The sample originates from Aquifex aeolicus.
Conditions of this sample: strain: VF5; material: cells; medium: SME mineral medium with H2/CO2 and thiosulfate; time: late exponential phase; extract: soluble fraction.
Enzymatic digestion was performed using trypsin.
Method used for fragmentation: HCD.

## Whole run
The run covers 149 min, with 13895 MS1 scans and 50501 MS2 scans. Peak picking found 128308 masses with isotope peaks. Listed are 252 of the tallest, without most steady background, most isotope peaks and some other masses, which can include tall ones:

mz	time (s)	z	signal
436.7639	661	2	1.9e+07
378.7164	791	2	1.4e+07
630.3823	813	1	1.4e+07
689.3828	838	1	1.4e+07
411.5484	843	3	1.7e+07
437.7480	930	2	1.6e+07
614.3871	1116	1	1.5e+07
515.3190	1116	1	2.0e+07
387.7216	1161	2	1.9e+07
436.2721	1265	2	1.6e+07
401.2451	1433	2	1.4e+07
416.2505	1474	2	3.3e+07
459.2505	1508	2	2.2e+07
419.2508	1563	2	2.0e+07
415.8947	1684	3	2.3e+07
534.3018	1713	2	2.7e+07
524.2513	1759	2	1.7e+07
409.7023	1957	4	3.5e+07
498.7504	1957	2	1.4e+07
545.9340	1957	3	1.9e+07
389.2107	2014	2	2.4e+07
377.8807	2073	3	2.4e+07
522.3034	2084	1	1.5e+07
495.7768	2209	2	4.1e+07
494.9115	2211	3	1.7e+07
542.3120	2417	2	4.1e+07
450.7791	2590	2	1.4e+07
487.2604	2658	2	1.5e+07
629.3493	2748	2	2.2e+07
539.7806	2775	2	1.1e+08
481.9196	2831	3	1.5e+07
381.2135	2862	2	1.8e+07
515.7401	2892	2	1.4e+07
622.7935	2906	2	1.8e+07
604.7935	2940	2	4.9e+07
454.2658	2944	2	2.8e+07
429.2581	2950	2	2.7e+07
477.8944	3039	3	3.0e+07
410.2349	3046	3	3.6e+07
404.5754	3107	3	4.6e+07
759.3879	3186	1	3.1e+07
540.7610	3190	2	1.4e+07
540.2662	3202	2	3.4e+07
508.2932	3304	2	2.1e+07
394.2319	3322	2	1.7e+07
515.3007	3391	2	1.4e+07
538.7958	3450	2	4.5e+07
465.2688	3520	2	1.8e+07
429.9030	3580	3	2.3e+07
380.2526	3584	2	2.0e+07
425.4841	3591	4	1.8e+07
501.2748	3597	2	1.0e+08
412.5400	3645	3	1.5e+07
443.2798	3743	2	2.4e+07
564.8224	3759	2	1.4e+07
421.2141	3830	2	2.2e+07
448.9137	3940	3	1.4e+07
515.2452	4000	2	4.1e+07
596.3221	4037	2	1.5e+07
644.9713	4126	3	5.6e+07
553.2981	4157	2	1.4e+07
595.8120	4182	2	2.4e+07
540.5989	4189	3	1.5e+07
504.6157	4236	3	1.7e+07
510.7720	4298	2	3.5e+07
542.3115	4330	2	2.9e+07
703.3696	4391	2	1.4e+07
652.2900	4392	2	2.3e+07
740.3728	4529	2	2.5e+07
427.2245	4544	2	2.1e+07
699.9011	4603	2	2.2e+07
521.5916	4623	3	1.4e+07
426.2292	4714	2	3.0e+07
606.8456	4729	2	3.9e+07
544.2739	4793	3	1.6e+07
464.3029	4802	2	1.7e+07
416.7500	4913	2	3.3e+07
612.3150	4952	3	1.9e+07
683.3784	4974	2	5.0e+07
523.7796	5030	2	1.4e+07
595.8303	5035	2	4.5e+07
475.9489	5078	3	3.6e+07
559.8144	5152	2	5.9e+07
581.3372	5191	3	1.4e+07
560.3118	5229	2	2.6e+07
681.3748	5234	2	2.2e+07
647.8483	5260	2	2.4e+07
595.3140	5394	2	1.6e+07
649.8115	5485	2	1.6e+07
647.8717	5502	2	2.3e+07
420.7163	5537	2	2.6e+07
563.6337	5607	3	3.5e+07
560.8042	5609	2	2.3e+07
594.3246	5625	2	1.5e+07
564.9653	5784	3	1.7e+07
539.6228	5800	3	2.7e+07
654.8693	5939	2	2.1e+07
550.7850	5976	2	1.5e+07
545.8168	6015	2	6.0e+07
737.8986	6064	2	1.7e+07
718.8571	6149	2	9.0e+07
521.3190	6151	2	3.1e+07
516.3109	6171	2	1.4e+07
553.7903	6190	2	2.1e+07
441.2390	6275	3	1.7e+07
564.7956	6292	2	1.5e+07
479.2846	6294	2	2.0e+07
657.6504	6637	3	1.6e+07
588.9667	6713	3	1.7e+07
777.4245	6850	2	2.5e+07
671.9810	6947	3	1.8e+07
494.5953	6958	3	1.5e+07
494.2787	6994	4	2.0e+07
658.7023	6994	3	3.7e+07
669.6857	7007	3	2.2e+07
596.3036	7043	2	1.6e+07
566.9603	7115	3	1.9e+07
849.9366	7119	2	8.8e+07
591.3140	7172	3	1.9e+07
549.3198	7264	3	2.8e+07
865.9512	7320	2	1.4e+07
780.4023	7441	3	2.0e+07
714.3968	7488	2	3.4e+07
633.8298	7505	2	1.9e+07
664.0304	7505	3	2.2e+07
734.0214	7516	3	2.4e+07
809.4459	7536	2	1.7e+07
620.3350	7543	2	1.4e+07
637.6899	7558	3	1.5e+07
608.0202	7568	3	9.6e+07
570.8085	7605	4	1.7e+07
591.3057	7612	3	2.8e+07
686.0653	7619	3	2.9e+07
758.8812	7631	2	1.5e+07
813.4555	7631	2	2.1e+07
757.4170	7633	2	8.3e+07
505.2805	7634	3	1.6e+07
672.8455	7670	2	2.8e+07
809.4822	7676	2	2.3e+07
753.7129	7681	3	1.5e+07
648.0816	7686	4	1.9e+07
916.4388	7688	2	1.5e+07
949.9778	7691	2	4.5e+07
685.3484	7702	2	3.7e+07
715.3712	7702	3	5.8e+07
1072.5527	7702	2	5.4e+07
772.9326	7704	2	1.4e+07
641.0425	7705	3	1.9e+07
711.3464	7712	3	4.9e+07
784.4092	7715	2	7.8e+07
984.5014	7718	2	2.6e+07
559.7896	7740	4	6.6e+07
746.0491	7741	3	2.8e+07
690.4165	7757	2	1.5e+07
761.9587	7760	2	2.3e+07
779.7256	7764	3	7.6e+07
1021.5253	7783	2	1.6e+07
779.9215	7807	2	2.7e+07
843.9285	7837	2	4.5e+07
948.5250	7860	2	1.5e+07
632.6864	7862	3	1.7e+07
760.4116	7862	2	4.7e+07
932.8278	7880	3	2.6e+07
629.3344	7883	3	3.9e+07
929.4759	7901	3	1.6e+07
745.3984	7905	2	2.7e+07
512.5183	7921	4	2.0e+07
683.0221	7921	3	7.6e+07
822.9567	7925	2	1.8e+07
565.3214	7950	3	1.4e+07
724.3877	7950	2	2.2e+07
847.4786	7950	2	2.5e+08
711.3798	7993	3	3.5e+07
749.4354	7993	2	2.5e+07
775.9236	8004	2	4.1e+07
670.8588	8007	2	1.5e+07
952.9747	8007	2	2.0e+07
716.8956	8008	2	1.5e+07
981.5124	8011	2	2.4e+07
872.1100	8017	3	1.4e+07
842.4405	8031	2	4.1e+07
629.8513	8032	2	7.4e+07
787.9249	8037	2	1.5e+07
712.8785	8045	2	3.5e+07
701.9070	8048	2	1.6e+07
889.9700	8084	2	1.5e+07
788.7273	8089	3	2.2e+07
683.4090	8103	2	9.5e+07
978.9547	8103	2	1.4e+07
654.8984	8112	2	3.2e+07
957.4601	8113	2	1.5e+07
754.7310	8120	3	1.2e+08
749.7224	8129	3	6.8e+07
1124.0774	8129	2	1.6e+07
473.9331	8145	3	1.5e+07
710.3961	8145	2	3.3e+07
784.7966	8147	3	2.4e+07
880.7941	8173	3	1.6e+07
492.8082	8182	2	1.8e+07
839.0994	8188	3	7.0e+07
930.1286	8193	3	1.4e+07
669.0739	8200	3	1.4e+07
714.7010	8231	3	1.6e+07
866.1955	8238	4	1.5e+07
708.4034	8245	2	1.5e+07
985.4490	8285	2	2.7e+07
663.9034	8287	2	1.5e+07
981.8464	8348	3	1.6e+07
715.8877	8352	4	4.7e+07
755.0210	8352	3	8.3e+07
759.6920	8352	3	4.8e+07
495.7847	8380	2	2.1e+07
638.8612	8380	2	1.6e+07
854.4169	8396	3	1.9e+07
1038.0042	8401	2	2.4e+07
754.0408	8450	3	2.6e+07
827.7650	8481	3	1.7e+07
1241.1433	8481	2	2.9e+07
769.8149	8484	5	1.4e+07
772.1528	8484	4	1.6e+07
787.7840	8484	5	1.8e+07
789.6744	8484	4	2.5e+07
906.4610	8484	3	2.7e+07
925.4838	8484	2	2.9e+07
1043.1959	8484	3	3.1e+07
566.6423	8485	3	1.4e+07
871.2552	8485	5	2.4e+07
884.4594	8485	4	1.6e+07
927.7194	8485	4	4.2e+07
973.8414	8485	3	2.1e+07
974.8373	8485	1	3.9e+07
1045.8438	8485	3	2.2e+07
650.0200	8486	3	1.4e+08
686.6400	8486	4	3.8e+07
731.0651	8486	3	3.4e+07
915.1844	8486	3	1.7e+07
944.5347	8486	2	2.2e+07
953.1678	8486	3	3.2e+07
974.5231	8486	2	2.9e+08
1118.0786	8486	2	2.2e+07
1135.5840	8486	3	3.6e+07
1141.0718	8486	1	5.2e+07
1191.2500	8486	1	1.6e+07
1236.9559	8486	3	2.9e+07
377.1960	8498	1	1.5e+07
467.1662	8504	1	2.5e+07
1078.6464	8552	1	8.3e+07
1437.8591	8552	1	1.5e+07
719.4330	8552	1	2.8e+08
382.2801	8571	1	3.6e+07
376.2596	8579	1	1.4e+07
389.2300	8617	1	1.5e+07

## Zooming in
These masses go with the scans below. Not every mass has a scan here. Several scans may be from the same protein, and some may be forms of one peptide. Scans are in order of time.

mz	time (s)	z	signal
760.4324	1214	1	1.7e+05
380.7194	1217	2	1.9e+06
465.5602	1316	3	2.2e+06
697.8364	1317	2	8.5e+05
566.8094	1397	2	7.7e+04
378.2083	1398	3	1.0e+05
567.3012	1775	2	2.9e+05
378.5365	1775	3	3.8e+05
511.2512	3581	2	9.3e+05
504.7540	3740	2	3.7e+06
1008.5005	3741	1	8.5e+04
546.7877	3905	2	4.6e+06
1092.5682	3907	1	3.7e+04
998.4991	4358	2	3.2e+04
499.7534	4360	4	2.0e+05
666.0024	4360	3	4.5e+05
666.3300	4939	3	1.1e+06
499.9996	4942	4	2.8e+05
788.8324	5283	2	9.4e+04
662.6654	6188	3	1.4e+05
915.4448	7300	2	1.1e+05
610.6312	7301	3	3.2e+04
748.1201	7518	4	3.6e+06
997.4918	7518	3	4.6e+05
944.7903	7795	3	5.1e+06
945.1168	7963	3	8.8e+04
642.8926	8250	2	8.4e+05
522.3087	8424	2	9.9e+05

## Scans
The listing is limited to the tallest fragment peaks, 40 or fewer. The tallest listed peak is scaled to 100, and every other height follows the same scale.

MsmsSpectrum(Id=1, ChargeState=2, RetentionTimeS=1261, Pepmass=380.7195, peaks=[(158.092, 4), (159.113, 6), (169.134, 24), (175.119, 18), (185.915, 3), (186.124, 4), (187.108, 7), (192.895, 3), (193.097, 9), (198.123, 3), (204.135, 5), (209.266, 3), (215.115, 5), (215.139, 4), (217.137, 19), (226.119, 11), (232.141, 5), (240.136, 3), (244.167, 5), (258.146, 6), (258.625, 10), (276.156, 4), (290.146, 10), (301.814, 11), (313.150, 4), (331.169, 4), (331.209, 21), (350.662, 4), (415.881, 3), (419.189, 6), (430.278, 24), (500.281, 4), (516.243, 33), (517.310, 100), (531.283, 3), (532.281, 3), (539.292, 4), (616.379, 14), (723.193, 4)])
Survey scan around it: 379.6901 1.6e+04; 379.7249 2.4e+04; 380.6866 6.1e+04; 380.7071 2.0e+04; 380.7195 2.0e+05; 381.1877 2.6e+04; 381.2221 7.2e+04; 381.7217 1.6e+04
First choice: GSVSVVGR, confident, 99%
Peak assignments: 517.310 = y5 | 430.278 = y4 | 331.209 = y3 | 175.119 = y1 | 616.379 = y6 | 226.119 = b3-H2O | 187.108 = int(SV) | 159.113 = int(SV-CO) | 215.115 = y2-NH3 | 232.141 = y2 | 158.092 = y1-NH3 | 313.150 = b4-H2O | 500.281 = y5-NH3

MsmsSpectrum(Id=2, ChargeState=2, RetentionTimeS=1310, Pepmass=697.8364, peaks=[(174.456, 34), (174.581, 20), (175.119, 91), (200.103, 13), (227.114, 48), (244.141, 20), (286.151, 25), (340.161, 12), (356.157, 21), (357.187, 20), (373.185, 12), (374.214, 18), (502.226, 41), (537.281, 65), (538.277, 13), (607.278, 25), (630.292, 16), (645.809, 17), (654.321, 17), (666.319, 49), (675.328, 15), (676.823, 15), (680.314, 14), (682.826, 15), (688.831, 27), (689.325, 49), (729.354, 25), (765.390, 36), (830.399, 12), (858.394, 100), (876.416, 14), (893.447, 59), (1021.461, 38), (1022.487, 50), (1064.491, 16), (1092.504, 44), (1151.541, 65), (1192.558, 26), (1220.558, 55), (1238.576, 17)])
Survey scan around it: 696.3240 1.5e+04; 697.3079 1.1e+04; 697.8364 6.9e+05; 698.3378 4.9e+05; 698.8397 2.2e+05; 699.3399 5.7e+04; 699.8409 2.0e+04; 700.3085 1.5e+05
First choice: SREEQVEYAQR, confident, 99%
Peak assignments: 858.394 = b7 | 175.119 = y1 | 537.281 = y4 | 1151.541 = y9 | 893.447 = y7 | 1220.558 = b10 | 1022.487 = y8 | 689.325 = parent-NH3++ | 666.319 = y5 | 227.114 = b2-NH3 | 1092.504 = b9 | 502.226 = b4 | 1021.461 = b8 | 765.390 = y6 | 688.831 = parent-H2O++ | 1192.558 = a10 | 729.354 = b6 | 286.151 = y2-NH3 | 356.157 = b3-NH3 | 244.141 = b2 | 357.187 = y3-NH3 | 374.214 = y3 | 654.321 = y10++ | 645.809 = y10-NH3++ | 630.292 = b5 | 876.416 = y7-NH3 | 200.103 = int(AQ) | 373.185 = b3 | 830.399 = a7

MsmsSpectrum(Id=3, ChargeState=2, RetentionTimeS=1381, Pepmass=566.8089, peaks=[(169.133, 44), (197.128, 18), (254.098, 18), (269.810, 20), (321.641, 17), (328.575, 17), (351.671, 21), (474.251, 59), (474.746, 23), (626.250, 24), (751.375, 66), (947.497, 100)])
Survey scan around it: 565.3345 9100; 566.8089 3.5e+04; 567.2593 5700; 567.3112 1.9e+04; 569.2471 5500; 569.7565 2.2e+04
First choice: GKPVYLNGER, tentative, 60%
Peak assignments: 947.497 = y8 | 751.375 = y6 | 474.251 = y8++ | 169.133 = int(PV-CO) | 197.128 = int(PV)

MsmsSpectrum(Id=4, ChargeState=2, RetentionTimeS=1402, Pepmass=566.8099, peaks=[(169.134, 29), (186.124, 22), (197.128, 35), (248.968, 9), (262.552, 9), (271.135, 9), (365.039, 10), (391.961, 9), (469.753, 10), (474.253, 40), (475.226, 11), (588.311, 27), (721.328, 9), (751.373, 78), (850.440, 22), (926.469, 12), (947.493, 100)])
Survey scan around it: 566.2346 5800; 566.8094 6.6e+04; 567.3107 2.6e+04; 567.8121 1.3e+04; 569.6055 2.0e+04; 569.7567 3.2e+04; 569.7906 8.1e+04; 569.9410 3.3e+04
First choice: GKPVYLNGER, confident, 99%
Peak assignments: 947.493 = y8 | 751.373 = y6 | 474.253 = y8++ | 197.128 = int(PV) | 169.134 = int(PV-CO) | 588.311 = y5 | 186.124 = b2 | 850.440 = y7 | 475.226 = y4

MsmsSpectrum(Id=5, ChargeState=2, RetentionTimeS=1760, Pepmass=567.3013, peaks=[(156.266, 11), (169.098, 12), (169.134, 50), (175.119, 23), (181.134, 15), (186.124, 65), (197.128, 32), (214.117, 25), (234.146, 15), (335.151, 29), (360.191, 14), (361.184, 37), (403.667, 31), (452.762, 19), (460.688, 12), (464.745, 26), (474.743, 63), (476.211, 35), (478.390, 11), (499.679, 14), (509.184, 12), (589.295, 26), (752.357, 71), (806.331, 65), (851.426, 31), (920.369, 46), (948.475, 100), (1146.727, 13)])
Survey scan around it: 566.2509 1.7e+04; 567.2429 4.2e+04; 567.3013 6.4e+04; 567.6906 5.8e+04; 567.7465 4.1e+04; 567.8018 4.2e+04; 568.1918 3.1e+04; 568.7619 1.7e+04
Against scan 4, the neutral mass is about 0.98 Da heavier. Recurring here: scan 4's b2. Moved by the same mass: that scan's y4 to 476.211, y5 to 589.295, y6 to 752.357, y7 to 851.426, y8 to 948.475.
First choice: GKPVYLN[+0.9840]GER, confident, 99%
Peak assignments: 948.475 = y8 | 752.357 = y6 | 186.124 = b2 | 474.743 = y8++ | 169.134 = int(PV-CO) | 361.184 = y3 | 476.211 = y4 | 197.128 = int(PV) | 851.426 = y7 | 589.295 = y5 | 175.119 = y1 | 360.191 = int(PVY) | 169.098 = b2-NH3

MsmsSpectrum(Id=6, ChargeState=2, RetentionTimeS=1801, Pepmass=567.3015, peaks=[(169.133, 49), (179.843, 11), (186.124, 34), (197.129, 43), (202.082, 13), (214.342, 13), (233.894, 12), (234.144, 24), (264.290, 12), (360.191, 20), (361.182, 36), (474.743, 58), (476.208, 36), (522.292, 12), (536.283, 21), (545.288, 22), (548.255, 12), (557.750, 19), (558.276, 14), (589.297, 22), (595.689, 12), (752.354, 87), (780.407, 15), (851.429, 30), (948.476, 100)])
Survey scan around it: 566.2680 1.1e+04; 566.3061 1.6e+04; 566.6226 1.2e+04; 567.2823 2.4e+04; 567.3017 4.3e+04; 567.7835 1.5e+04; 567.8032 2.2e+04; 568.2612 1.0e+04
Same precursor as scan 5. Recurring here: that scan's b2, y3, y4, y5, y6, y7, y8 and y8++.
First choice: GKPVYLN[+0.9840]GER, confident, 99%
Peak assignments: 948.476 = y8 | 752.354 = y6 | 474.743 = y8++ | 169.133 = int(PV-CO) | 197.129 = int(PV) | 361.182 = y3 | 476.208 = y4 | 186.124 = b2 | 851.429 = y7 | 589.297 = y5 | 360.191 = int(PVY)

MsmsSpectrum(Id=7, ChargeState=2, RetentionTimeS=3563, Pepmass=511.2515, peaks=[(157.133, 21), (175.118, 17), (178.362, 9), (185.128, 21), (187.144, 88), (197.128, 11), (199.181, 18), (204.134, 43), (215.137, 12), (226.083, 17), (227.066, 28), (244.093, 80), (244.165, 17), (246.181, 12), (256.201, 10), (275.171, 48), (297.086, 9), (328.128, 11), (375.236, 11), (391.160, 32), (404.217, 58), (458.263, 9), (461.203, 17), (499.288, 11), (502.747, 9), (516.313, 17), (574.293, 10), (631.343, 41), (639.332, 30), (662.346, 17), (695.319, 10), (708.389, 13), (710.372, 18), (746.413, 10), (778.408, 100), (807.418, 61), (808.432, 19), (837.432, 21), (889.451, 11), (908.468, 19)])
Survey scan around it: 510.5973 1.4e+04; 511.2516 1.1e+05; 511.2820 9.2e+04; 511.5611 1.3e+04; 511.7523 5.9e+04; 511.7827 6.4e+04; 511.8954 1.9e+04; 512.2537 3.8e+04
First choice: DQFDQIAGK, confident, 99%
Peak assignments: 778.408 = y7 | 244.093 = b2 | 275.171 = y3 | 204.134 = y2 | 631.343 = y6 | 391.160 = b3 | 227.066 = b2-NH3 | 157.133 = int(IA-CO) | 185.128 = int(IA) | 226.083 = b2-H2O | 516.313 = y5 | 499.288 = y5-NH3

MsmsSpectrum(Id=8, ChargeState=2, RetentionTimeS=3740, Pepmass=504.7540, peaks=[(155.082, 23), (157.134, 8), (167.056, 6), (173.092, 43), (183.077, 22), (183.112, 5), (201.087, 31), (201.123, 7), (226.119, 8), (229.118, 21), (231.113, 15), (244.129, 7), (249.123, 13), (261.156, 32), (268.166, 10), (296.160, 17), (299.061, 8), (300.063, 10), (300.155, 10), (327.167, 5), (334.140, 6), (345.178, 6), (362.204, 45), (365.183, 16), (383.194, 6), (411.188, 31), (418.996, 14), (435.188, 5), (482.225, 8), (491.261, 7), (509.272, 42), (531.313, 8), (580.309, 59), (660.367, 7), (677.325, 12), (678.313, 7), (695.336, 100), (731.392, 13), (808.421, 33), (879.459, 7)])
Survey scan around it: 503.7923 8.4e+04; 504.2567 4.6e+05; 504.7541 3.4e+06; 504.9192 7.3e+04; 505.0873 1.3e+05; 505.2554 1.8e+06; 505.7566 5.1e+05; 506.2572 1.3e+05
First choice: EALDAFTNK, confident, 99%
Peak assignments: 695.336 = y6 | 580.309 = y5 | 362.204 = y3 | 173.092 = a2 | 509.272 = y4 | 808.421 = y7 | 261.156 = y2 | 201.087 = b2 | 411.188 = b4-H2O | 183.077 = b2-H2O | 229.118 = int(LD) | 296.160 = b3-H2O | 231.113 = int(FT-H2O) | 249.123 = int(FT) | 677.325 = y6-H2O | 300.155 = int(ALD) | 482.225 = b5-H2O | 244.129 = y2-NH3 | 678.313 = y6-NH3 | 201.123 = int(LD-CO) | 879.459 = y8 | 491.261 = y4-H2O | 345.178 = y3-NH3 | 334.140 = int(DAF) | 435.188 = int(DAFT)

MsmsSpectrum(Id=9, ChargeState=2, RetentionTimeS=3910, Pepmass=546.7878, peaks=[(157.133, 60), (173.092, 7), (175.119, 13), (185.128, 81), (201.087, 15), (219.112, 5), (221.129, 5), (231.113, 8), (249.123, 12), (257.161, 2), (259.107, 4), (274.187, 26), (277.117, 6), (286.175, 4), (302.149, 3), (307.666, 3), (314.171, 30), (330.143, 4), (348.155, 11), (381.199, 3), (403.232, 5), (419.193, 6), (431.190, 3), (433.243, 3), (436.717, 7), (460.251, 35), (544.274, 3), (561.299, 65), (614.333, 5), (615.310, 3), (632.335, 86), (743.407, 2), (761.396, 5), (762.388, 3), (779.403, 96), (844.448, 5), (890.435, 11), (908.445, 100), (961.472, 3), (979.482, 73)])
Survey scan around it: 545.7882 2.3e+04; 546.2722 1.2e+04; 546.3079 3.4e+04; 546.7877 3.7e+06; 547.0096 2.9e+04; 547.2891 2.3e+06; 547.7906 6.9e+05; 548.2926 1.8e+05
First choice: IAEFATGEVR, confident, 99%
Peak assignments: 908.445 = y8 | 779.403 = y7 | 632.335 = y6 | 185.128 = b2 | 979.482 = y9 | 561.299 = y5 | 157.133 = a2 | 460.251 = y4 | 314.171 = b3 | 274.187 = y2 | 201.087 = int(AE) | 175.119 = y1 | 249.123 = int(EF-CO) | 890.435 = y8-H2O | 348.155 = int(AEF) | 173.092 = int(AT) | 277.117 = int(EF) | 419.193 = int(AEFA) | 761.396 = y7-H2O | 219.112 = int(FA) | 403.232 = y3 | 259.107 = int(EF-H2O) | 330.143 = int(AEF-H2O) | 286.175 = a3 | 381.199 = y7-H2O++ | 961.472 = y9-H2O | 307.666 = y6-H2O++ | 544.274 = y5-NH3 | 615.310 = b6-H2O | 257.161 = y2-NH3

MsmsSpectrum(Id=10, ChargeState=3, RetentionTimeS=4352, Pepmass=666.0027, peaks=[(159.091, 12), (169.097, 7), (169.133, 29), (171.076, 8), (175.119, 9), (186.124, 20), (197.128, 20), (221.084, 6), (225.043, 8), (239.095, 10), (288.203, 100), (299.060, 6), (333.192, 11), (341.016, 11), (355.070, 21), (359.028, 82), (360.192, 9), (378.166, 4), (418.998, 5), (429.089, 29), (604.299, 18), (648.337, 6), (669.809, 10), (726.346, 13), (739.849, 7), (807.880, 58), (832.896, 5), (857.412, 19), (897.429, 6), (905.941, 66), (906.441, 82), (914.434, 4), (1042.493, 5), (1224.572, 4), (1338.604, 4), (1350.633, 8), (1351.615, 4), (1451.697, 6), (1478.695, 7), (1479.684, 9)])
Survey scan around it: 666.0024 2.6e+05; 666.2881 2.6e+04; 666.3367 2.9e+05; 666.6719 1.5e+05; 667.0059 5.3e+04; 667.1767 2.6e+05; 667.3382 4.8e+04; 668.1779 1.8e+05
Relative to scan 4, this peptide measures about 863.38 Da heavier. Recurring here: scan 4's b2. Shifted by that mass, divided by the ion's charge: scan 4's y4 to 1338.604 (y10 here), y5 to 1451.697 (y11 here), y8++ to 905.941 (y14++ here).
First choice: GKPVYLNGERYEEQWK, fairly confident, 90%
Peak assignments: 906.441 = y14++ M+1 | 905.941 = y14++ | 807.880 = y12++ | 186.124 = b2 | 857.412 = y13++ | 604.299 = y14+++ | 726.346 = y11++ | 159.091 = W immonium | 333.192 = y2 | 669.809 = y10++ | 360.192 = int(PVY) | 169.097 = b2-NH3 | 1451.697 = y11 | 897.429 = y14-NH3++ | 1224.572 = y9 | 1338.604 = y10

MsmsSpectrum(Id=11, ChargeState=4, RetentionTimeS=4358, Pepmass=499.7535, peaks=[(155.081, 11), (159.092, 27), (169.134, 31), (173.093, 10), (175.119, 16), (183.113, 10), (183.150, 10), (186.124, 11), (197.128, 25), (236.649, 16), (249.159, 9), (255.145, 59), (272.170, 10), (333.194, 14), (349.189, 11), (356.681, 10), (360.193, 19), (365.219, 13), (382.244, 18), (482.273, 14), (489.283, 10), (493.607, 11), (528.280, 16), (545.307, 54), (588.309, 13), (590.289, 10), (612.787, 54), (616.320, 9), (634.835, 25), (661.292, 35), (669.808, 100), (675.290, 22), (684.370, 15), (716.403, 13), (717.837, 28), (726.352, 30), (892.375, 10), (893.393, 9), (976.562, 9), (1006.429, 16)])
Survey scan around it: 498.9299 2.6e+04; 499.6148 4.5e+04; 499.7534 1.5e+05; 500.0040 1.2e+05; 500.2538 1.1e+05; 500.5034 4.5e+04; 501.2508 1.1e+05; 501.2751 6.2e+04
Same neutral mass as scan 10, at another charge and at about the same time. The peaks in common include scan 10's b2, y2, y10++ and y11++.
First choice: GKPVYLNGERYEEQWK, fairly confident, 90%
Peak assignments: 669.808 = y10++ | 545.307 = b5 | 612.787 = y9++ | 661.292 = y10-NH3++ | 169.134 = int(PV-CO) | 726.352 = y11++ | 717.837 = y11-NH3++ | 159.092 = W immonium | 197.128 = int(PV) | 360.193 = int(PVY) | 382.244 = b4 | 528.280 = b5-NH3 | 333.194 = y2 | 365.219 = b4-NH3 | 186.124 = b2 | 590.289 = y4 | 183.113 = b4-NH3++

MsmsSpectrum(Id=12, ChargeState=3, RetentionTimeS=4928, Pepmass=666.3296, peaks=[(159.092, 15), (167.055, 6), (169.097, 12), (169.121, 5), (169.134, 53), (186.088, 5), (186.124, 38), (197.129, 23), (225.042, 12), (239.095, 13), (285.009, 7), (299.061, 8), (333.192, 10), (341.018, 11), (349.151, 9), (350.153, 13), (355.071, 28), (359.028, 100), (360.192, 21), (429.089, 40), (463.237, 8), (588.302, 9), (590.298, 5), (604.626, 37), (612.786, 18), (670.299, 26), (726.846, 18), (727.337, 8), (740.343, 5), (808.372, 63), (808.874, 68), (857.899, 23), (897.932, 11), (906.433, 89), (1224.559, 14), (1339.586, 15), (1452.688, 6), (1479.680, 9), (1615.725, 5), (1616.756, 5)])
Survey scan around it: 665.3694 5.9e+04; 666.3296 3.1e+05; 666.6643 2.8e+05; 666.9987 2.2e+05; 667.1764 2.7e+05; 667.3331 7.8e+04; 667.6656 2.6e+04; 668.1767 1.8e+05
Relative to scan 10, this peptide measures about 0.98 Da heavier. Recurring here: scan 10's b2, y2 and y9. Moved by the same mass, divided by the ion's charge: scan 10's y10 to 1339.586, y10++ to 670.299, y11 to 1452.688, y11++ to 726.846, y12++ to 808.372.
First choice: GKPVYLN[+0.9840]GERYEEQWK, confident, 99%
Peak assignments: 906.433 = y14++ | 808.874 = y12++ M+1 | 808.372 = y12++ | 169.134 = int(PV-CO) | 186.124 = b2 | 604.626 = y14+++ | 670.299 = y10++ | 197.129 = int(PV) | 857.899 = y13++ | 360.192 = int(PVY) | 726.846 = y11++ | 612.786 = y9++ | 159.092 = W immonium | 1339.586 = y10 | 1224.559 = y9 | 169.097 = b2-NH3 | 897.932 = y14-NH3++ | 333.192 = y2 | 588.302 = int(PVYLN[+0.9840]) | 1452.688 = y11 | 590.298 = y4 | 1615.725 = y12

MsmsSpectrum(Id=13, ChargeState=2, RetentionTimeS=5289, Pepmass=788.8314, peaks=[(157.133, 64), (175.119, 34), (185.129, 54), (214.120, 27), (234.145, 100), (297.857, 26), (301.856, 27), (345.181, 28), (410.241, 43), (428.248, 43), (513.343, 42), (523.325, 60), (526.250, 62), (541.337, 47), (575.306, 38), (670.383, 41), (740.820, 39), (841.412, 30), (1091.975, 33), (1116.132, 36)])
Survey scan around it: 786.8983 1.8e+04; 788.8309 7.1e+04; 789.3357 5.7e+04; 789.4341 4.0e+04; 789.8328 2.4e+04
First choice: unidentified

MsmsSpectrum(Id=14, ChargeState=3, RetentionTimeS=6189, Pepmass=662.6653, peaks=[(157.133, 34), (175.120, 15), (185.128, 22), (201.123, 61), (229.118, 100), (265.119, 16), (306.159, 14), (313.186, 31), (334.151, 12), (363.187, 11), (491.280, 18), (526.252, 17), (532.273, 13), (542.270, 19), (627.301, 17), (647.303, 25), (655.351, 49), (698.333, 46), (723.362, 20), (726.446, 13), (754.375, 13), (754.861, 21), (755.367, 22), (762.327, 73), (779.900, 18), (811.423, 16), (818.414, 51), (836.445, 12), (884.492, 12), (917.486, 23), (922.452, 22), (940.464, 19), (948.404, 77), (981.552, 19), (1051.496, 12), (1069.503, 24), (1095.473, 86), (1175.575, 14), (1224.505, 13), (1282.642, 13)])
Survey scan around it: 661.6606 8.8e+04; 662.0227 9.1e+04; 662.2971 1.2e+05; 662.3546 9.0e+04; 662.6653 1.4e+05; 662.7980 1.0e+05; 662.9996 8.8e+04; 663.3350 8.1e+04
First choice: RSPNSLYVEELATYSEK, confident, 99%
Peak assignments: 818.414 = b7 | 655.351 = b6 | 698.333 = y6 | 1069.503 = y9 | 917.486 = b8 | 922.452 = y8-H2O | 542.270 = b5 | 940.464 = y8 | 627.301 = y5 | 526.252 = y4 | 811.423 = y7 | 1175.575 = b10 | 1051.496 = y9-H2O | 363.187 = y3

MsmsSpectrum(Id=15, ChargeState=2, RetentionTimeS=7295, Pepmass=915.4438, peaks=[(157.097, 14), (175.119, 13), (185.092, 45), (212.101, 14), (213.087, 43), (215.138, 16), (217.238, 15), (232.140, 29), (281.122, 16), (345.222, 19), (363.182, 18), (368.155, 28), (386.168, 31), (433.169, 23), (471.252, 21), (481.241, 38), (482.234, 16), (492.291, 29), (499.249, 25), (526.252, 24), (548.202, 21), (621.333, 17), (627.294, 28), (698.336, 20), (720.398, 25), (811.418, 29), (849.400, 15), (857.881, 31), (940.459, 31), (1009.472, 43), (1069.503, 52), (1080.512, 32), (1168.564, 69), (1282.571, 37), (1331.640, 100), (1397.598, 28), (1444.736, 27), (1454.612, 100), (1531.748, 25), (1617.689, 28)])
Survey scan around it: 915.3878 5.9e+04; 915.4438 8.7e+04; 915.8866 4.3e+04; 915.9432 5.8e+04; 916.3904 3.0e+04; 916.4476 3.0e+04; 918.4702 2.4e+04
Against scan 14, the neutral mass is about 156.10 Da lighter. Shared peaks include scan 14's y3, y4, y5, y6, y7, y8 and y9. Shifted by that mass: that scan's b5 to 386.168 (b4 here), b6 to 499.249 (b5 here).
First choice: SPNSLYVEELATYSEK, confident, 99%
Peak assignments: 1331.640 = y11 | 1168.564 = y10 | 1069.503 = y9 | 185.092 = b2 | 481.241 = b5-H2O | 386.168 = b4 | 940.459 = y8 | 811.418 = y7 | 627.294 = y5 | 368.155 = b4-H2O | 1444.736 = y12 | 499.249 = b5 | 1531.748 = y13 | 526.252 = y4 | 471.252 = a5 | 698.336 = y6 | 363.182 = y3 | 482.234 = b5-NH3 | 281.122 = b3-H2O | 212.101 = int(PN) | 157.097 = a2
Probably mixed in: DPYGDSDAC[+57.0215]EVEFLGR/2 at m/z 915.39, with 175.119 = y1 | 213.087 = b2 | 232.140 = y2 | 345.222 = y3 | 433.169 = b4 | 492.291 = y4 | 621.333 = y5 | 720.398 = y6 | 1009.472 = y8 | 1080.512 = y9 | 1282.571 = y11 | 1397.598 = y12 | 1454.612 = y13 | 1617.689 = y14

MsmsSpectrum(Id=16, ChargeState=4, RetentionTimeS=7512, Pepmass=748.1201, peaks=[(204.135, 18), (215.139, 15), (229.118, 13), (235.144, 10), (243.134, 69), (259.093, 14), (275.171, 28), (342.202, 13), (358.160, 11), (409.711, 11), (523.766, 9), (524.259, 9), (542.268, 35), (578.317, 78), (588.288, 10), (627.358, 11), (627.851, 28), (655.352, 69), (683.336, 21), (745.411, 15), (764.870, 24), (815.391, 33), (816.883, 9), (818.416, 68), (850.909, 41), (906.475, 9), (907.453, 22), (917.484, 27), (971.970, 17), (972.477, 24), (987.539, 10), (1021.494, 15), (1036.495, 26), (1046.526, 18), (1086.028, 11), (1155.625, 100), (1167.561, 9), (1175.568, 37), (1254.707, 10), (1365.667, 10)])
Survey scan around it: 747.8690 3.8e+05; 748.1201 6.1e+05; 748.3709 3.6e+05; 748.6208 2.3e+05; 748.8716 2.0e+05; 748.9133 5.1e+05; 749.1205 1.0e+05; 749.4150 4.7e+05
First choice: RSPNSLYVEELATYSEKDQFDQIAGK picked at isotope +1, confident, 99%
Peak assignments: 655.352 = b6 | 243.134 = int(EL) | 818.416 = b7 | 850.909 = y15++ | 1175.568 = b10 | 542.268 = b5 | 815.391 = y14++ | 275.171 = y3 | 917.484 = b8 | 1036.495 = y18++ | 764.870 = y13++ | 972.477 = y17++ M+1 | 907.453 = y16++ | 683.336 = y12++ | 1046.526 = b9 | 204.135 = y2 | 971.970 = y17++ | 1021.494 = y9 | 215.139 = int(EL-CO) | 259.093 = int(EE) | 229.118 = int(VE) | 409.711 = b7++ | 627.358 = a6 | 358.160 = int(VEE) | 1086.028 = y19++ | 588.288 = b10++ | 1365.667 = y12 | 523.766 = b9++ | 906.475 = y8 | 1167.561 = y20++ | 524.259 = b5-H2O

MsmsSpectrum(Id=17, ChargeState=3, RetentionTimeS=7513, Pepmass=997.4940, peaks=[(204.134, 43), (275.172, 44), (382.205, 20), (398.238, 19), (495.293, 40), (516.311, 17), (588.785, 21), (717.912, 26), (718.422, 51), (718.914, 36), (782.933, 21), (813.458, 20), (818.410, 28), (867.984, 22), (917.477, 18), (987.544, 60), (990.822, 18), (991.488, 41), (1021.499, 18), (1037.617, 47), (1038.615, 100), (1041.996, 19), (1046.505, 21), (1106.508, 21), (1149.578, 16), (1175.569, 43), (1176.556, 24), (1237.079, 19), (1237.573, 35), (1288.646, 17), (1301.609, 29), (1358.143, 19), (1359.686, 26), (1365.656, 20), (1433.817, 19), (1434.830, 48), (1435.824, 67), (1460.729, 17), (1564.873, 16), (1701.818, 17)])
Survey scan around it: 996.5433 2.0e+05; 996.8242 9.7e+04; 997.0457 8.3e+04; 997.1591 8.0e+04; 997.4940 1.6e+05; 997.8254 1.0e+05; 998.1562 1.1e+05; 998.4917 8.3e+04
First choice: RSPNSLYVEELATYSEKDQFDQIAGK picked at isotope +2, confident, 99%
Peak assignments: 275.172 = y3 | 1175.569 = b10 | 204.134 = y2 | 1237.573 = b21++ M+1 | 818.410 = b7 | 1359.686 = b12 | 1365.656 = y12 | 1041.996 = b18++ | 1237.079 = b21++ | 990.822 = parent-H2O+++ | 917.477 = b8 | 1021.499 = y9 | 1288.646 = b11 | 1460.729 = b13 | 516.311 = y5 | 1149.578 = y10

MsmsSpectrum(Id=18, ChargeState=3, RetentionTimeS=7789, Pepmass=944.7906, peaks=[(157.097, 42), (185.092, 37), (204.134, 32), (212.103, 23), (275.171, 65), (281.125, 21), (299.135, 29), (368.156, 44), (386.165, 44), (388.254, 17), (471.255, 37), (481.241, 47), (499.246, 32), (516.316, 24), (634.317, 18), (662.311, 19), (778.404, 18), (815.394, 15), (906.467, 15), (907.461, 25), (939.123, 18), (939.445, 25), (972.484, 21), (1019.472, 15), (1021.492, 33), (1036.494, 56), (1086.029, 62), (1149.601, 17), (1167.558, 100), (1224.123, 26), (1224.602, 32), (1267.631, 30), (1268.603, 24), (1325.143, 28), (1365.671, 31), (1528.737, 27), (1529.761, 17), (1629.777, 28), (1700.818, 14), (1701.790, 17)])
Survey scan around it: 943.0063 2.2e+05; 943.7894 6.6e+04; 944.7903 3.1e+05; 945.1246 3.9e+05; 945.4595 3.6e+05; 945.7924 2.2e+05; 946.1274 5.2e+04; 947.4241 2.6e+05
Compared with scan 15, the neutral mass is about 1002.48 Da heavier. Shared peaks include scan 15's b2, b4 and b5. Moved by the same mass: that scan's y3 to 1365.671 (y12 here), y4 to 1528.737 (y13 here), y5 to 1629.777 (y14 here), y6 to 1700.818 (y15 here).
First choice: SPNSLYVEELATYSEKDQFDQIAGK, confident, 99%
Peak assignments: 1167.558 = y20++ | 275.171 = y3 | 1086.029 = y19++ | 1036.494 = y18++ | 481.241 = b5-H2O | 368.156 = b4-H2O | 386.165 = b4 | 157.097 = a2 | 185.092 = b2 | 471.255 = a5 | 1021.492 = y9 | 204.134 = y2 | 499.246 = b5 | 1365.671 = y12 | 1267.631 = y22++ | 299.135 = b3 | 1629.777 = y14 | 1528.737 = y13 | 1224.123 = y21++ | 907.461 = y16++ | 516.316 = y5 | 212.103 = int(PN) | 281.125 = b3-H2O | 662.311 = b6 | 778.404 = y7 | 939.123 = parent-NH3+++ | 634.317 = a6 | 1149.601 = y10 | 388.254 = y4 | 815.394 = y14++ | 1019.472 = b9 | 906.467 = y8 | 1700.818 = y15

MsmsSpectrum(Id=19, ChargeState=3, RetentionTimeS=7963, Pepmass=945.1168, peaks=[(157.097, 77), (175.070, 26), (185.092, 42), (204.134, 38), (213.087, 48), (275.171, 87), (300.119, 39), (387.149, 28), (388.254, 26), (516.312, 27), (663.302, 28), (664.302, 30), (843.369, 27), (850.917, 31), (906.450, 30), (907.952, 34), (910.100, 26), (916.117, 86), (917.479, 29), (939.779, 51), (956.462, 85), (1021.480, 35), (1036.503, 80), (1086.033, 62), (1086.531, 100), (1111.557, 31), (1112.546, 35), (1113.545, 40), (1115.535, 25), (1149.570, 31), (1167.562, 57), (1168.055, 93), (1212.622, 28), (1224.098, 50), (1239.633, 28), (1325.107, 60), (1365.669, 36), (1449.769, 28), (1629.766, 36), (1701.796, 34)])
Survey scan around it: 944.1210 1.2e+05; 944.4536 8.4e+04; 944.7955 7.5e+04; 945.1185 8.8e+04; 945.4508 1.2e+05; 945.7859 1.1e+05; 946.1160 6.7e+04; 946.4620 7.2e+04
Compared with scan 18, this peptide measures about 0.98 Da heavier. The peaks in common include scan 18's y8, y9, y12, y14, y18++, y19++, y20++ and y21++. Shifted by that mass: that scan's b3 to 300.119, b4 to 387.149, b6 to 663.302.
First choice: SPN[+0.9840]SLYVEELATYSEKDQFDQIAGK, confident, 99%
Peak assignments: 1086.531 = y19++ M+1 | 1168.055 = y20++ M+1 | 275.171 = y3 | 1036.503 = y18++ | 157.097 = a2 | 1086.033 = y19++ | 1325.107 = y23++ | 1167.562 = y20++ | 1224.098 = y21++ | 213.087 = int(PN[+0.9840]) | 185.092 = b2 | 300.119 = b3 | 204.134 = y2 | 1365.669 = y12 | 1629.766 = y14 | 1021.480 = y9 | 850.917 = y15++ | 1149.570 = y10 | 906.450 = y8 | 387.149 = b4 | 663.302 = b6 | 516.312 = y5 | 388.254 = y4 | 1115.535 = b10-H2O

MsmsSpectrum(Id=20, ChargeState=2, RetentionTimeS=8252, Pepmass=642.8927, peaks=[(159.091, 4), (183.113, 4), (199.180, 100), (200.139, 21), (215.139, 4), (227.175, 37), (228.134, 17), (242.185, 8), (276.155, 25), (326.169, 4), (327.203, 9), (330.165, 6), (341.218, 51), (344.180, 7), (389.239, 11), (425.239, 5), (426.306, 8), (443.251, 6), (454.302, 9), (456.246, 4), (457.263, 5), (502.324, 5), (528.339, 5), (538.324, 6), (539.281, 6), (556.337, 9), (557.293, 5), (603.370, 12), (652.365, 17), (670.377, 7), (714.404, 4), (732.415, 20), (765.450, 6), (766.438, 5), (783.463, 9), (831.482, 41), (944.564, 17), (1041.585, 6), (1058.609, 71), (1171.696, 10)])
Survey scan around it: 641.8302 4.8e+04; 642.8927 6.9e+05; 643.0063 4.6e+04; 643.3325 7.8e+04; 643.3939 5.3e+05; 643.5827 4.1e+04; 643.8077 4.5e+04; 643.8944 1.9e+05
First choice: [+42.0106]-GKILSLEELLK, tentative, 55%
Peak assignments: 341.218 = b3 | 831.482 = y7 | 200.139 = a2 | 228.134 = b2 | 944.564 = y8 | 454.302 = b4 | 783.463 = b7 | 242.185 = y2-H2O | 426.306 = a4 | 443.251 = int(LSLE) | 330.165 = int(SLE) | 765.450 = b7-H2O | 502.324 = y4 | 766.438 = b7-NH3

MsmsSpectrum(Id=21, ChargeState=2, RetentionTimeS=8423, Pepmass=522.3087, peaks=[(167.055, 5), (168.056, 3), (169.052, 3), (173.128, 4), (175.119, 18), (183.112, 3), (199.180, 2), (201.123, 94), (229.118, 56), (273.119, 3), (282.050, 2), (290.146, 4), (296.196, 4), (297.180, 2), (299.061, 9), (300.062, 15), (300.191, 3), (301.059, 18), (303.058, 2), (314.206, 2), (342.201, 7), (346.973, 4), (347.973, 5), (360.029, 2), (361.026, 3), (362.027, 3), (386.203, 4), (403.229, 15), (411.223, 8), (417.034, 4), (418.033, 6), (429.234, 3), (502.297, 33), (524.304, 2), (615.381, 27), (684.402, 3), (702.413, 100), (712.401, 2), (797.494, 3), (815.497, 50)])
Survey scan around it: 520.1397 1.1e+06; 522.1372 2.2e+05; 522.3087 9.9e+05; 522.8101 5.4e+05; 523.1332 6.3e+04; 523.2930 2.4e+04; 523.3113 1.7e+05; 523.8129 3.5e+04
First choice: DLLSLVLDR, confident, 99%
Peak assignments: 702.413 = y6 | 201.123 = a2 | 229.118 = b2 | 815.497 = y7 | 502.297 = y4 | 615.381 = y5 | 175.119 = y1 | 403.229 = y3 | 411.223 = b4-H2O | 342.201 = b3 | 290.146 = y2 | 386.203 = y3-NH3 | 429.234 = b4 | 273.119 = y2-NH3 | 797.494 = y7-H2O | 684.402 = y6-H2O | 300.191 = int(SLV) | 524.304 = b5-H2O | 314.206 = a3

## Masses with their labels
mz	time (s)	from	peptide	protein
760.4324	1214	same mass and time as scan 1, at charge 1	GSVSVVGR	argG
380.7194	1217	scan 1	GSVSVVGR	argG
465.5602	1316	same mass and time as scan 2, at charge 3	SREEQVEYAQR	argG
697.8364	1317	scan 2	SREEQVEYAQR	argG
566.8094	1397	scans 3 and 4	GKPVYLNGER	argG
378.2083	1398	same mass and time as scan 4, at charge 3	GKPVYLNGER	argG
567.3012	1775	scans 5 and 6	GKPVYLN[+0.9840]GER	argG
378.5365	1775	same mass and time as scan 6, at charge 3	GKPVYLN[+0.9840]GER	argG
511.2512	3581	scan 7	DQFDQIAGK	argG
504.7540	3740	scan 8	EALDAFTNK	argG
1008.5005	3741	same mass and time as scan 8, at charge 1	EALDAFTNK	argG
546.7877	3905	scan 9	IAEFATGEVR	argG
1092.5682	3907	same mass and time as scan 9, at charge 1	IAEFATGEVR	argG
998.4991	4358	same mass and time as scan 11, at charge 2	GKPVYLNGERYEEQWK	argG
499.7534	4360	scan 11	GKPVYLNGERYEEQWK	argG
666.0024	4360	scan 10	GKPVYLNGERYEEQWK	argG
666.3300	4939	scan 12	GKPVYLN[+0.9840]GERYEEQWK	argG
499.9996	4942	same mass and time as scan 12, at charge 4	GKPVYLN[+0.9840]GERYEEQWK	argG
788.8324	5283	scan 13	unknown	-
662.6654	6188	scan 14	RSPNSLYVEELATYSEK	argG
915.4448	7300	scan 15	SPNSLYVEELATYSEK	argG
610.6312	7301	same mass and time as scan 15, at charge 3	SPNSLYVEELATYSEK	argG
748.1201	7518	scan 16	RSPNSLYVEELATYSEKDQFDQIAGK picked at isotope +1	argG
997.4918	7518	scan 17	RSPNSLYVEELATYSEKDQFDQIAGK picked at isotope +2	argG
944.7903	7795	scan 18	SPNSLYVEELATYSEKDQFDQIAGK	argG
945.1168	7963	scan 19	SPN[+0.9840]SLYVEELATYSEKDQFDQIAGK	argG
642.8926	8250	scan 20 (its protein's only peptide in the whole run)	[+42.0106]-GKILSLEELLK (uncertain)	rfaE2, if the peptide is right (rests on one peptide)
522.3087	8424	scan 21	DLLSLVLDR	argG

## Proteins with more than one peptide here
- Scans 1, 2, 4, 5, 6, 7, 8, 9, 10, 11, 12, 14, 15, 16, 17, 18, 19 and 21: 12 peptides of Argininosuccinate synthase (argG, O67213). These scans cover residues 151-161, 225-240, 287-295, 324-342 and 348-381 of its 401 residues. Scan 3 may belong here too.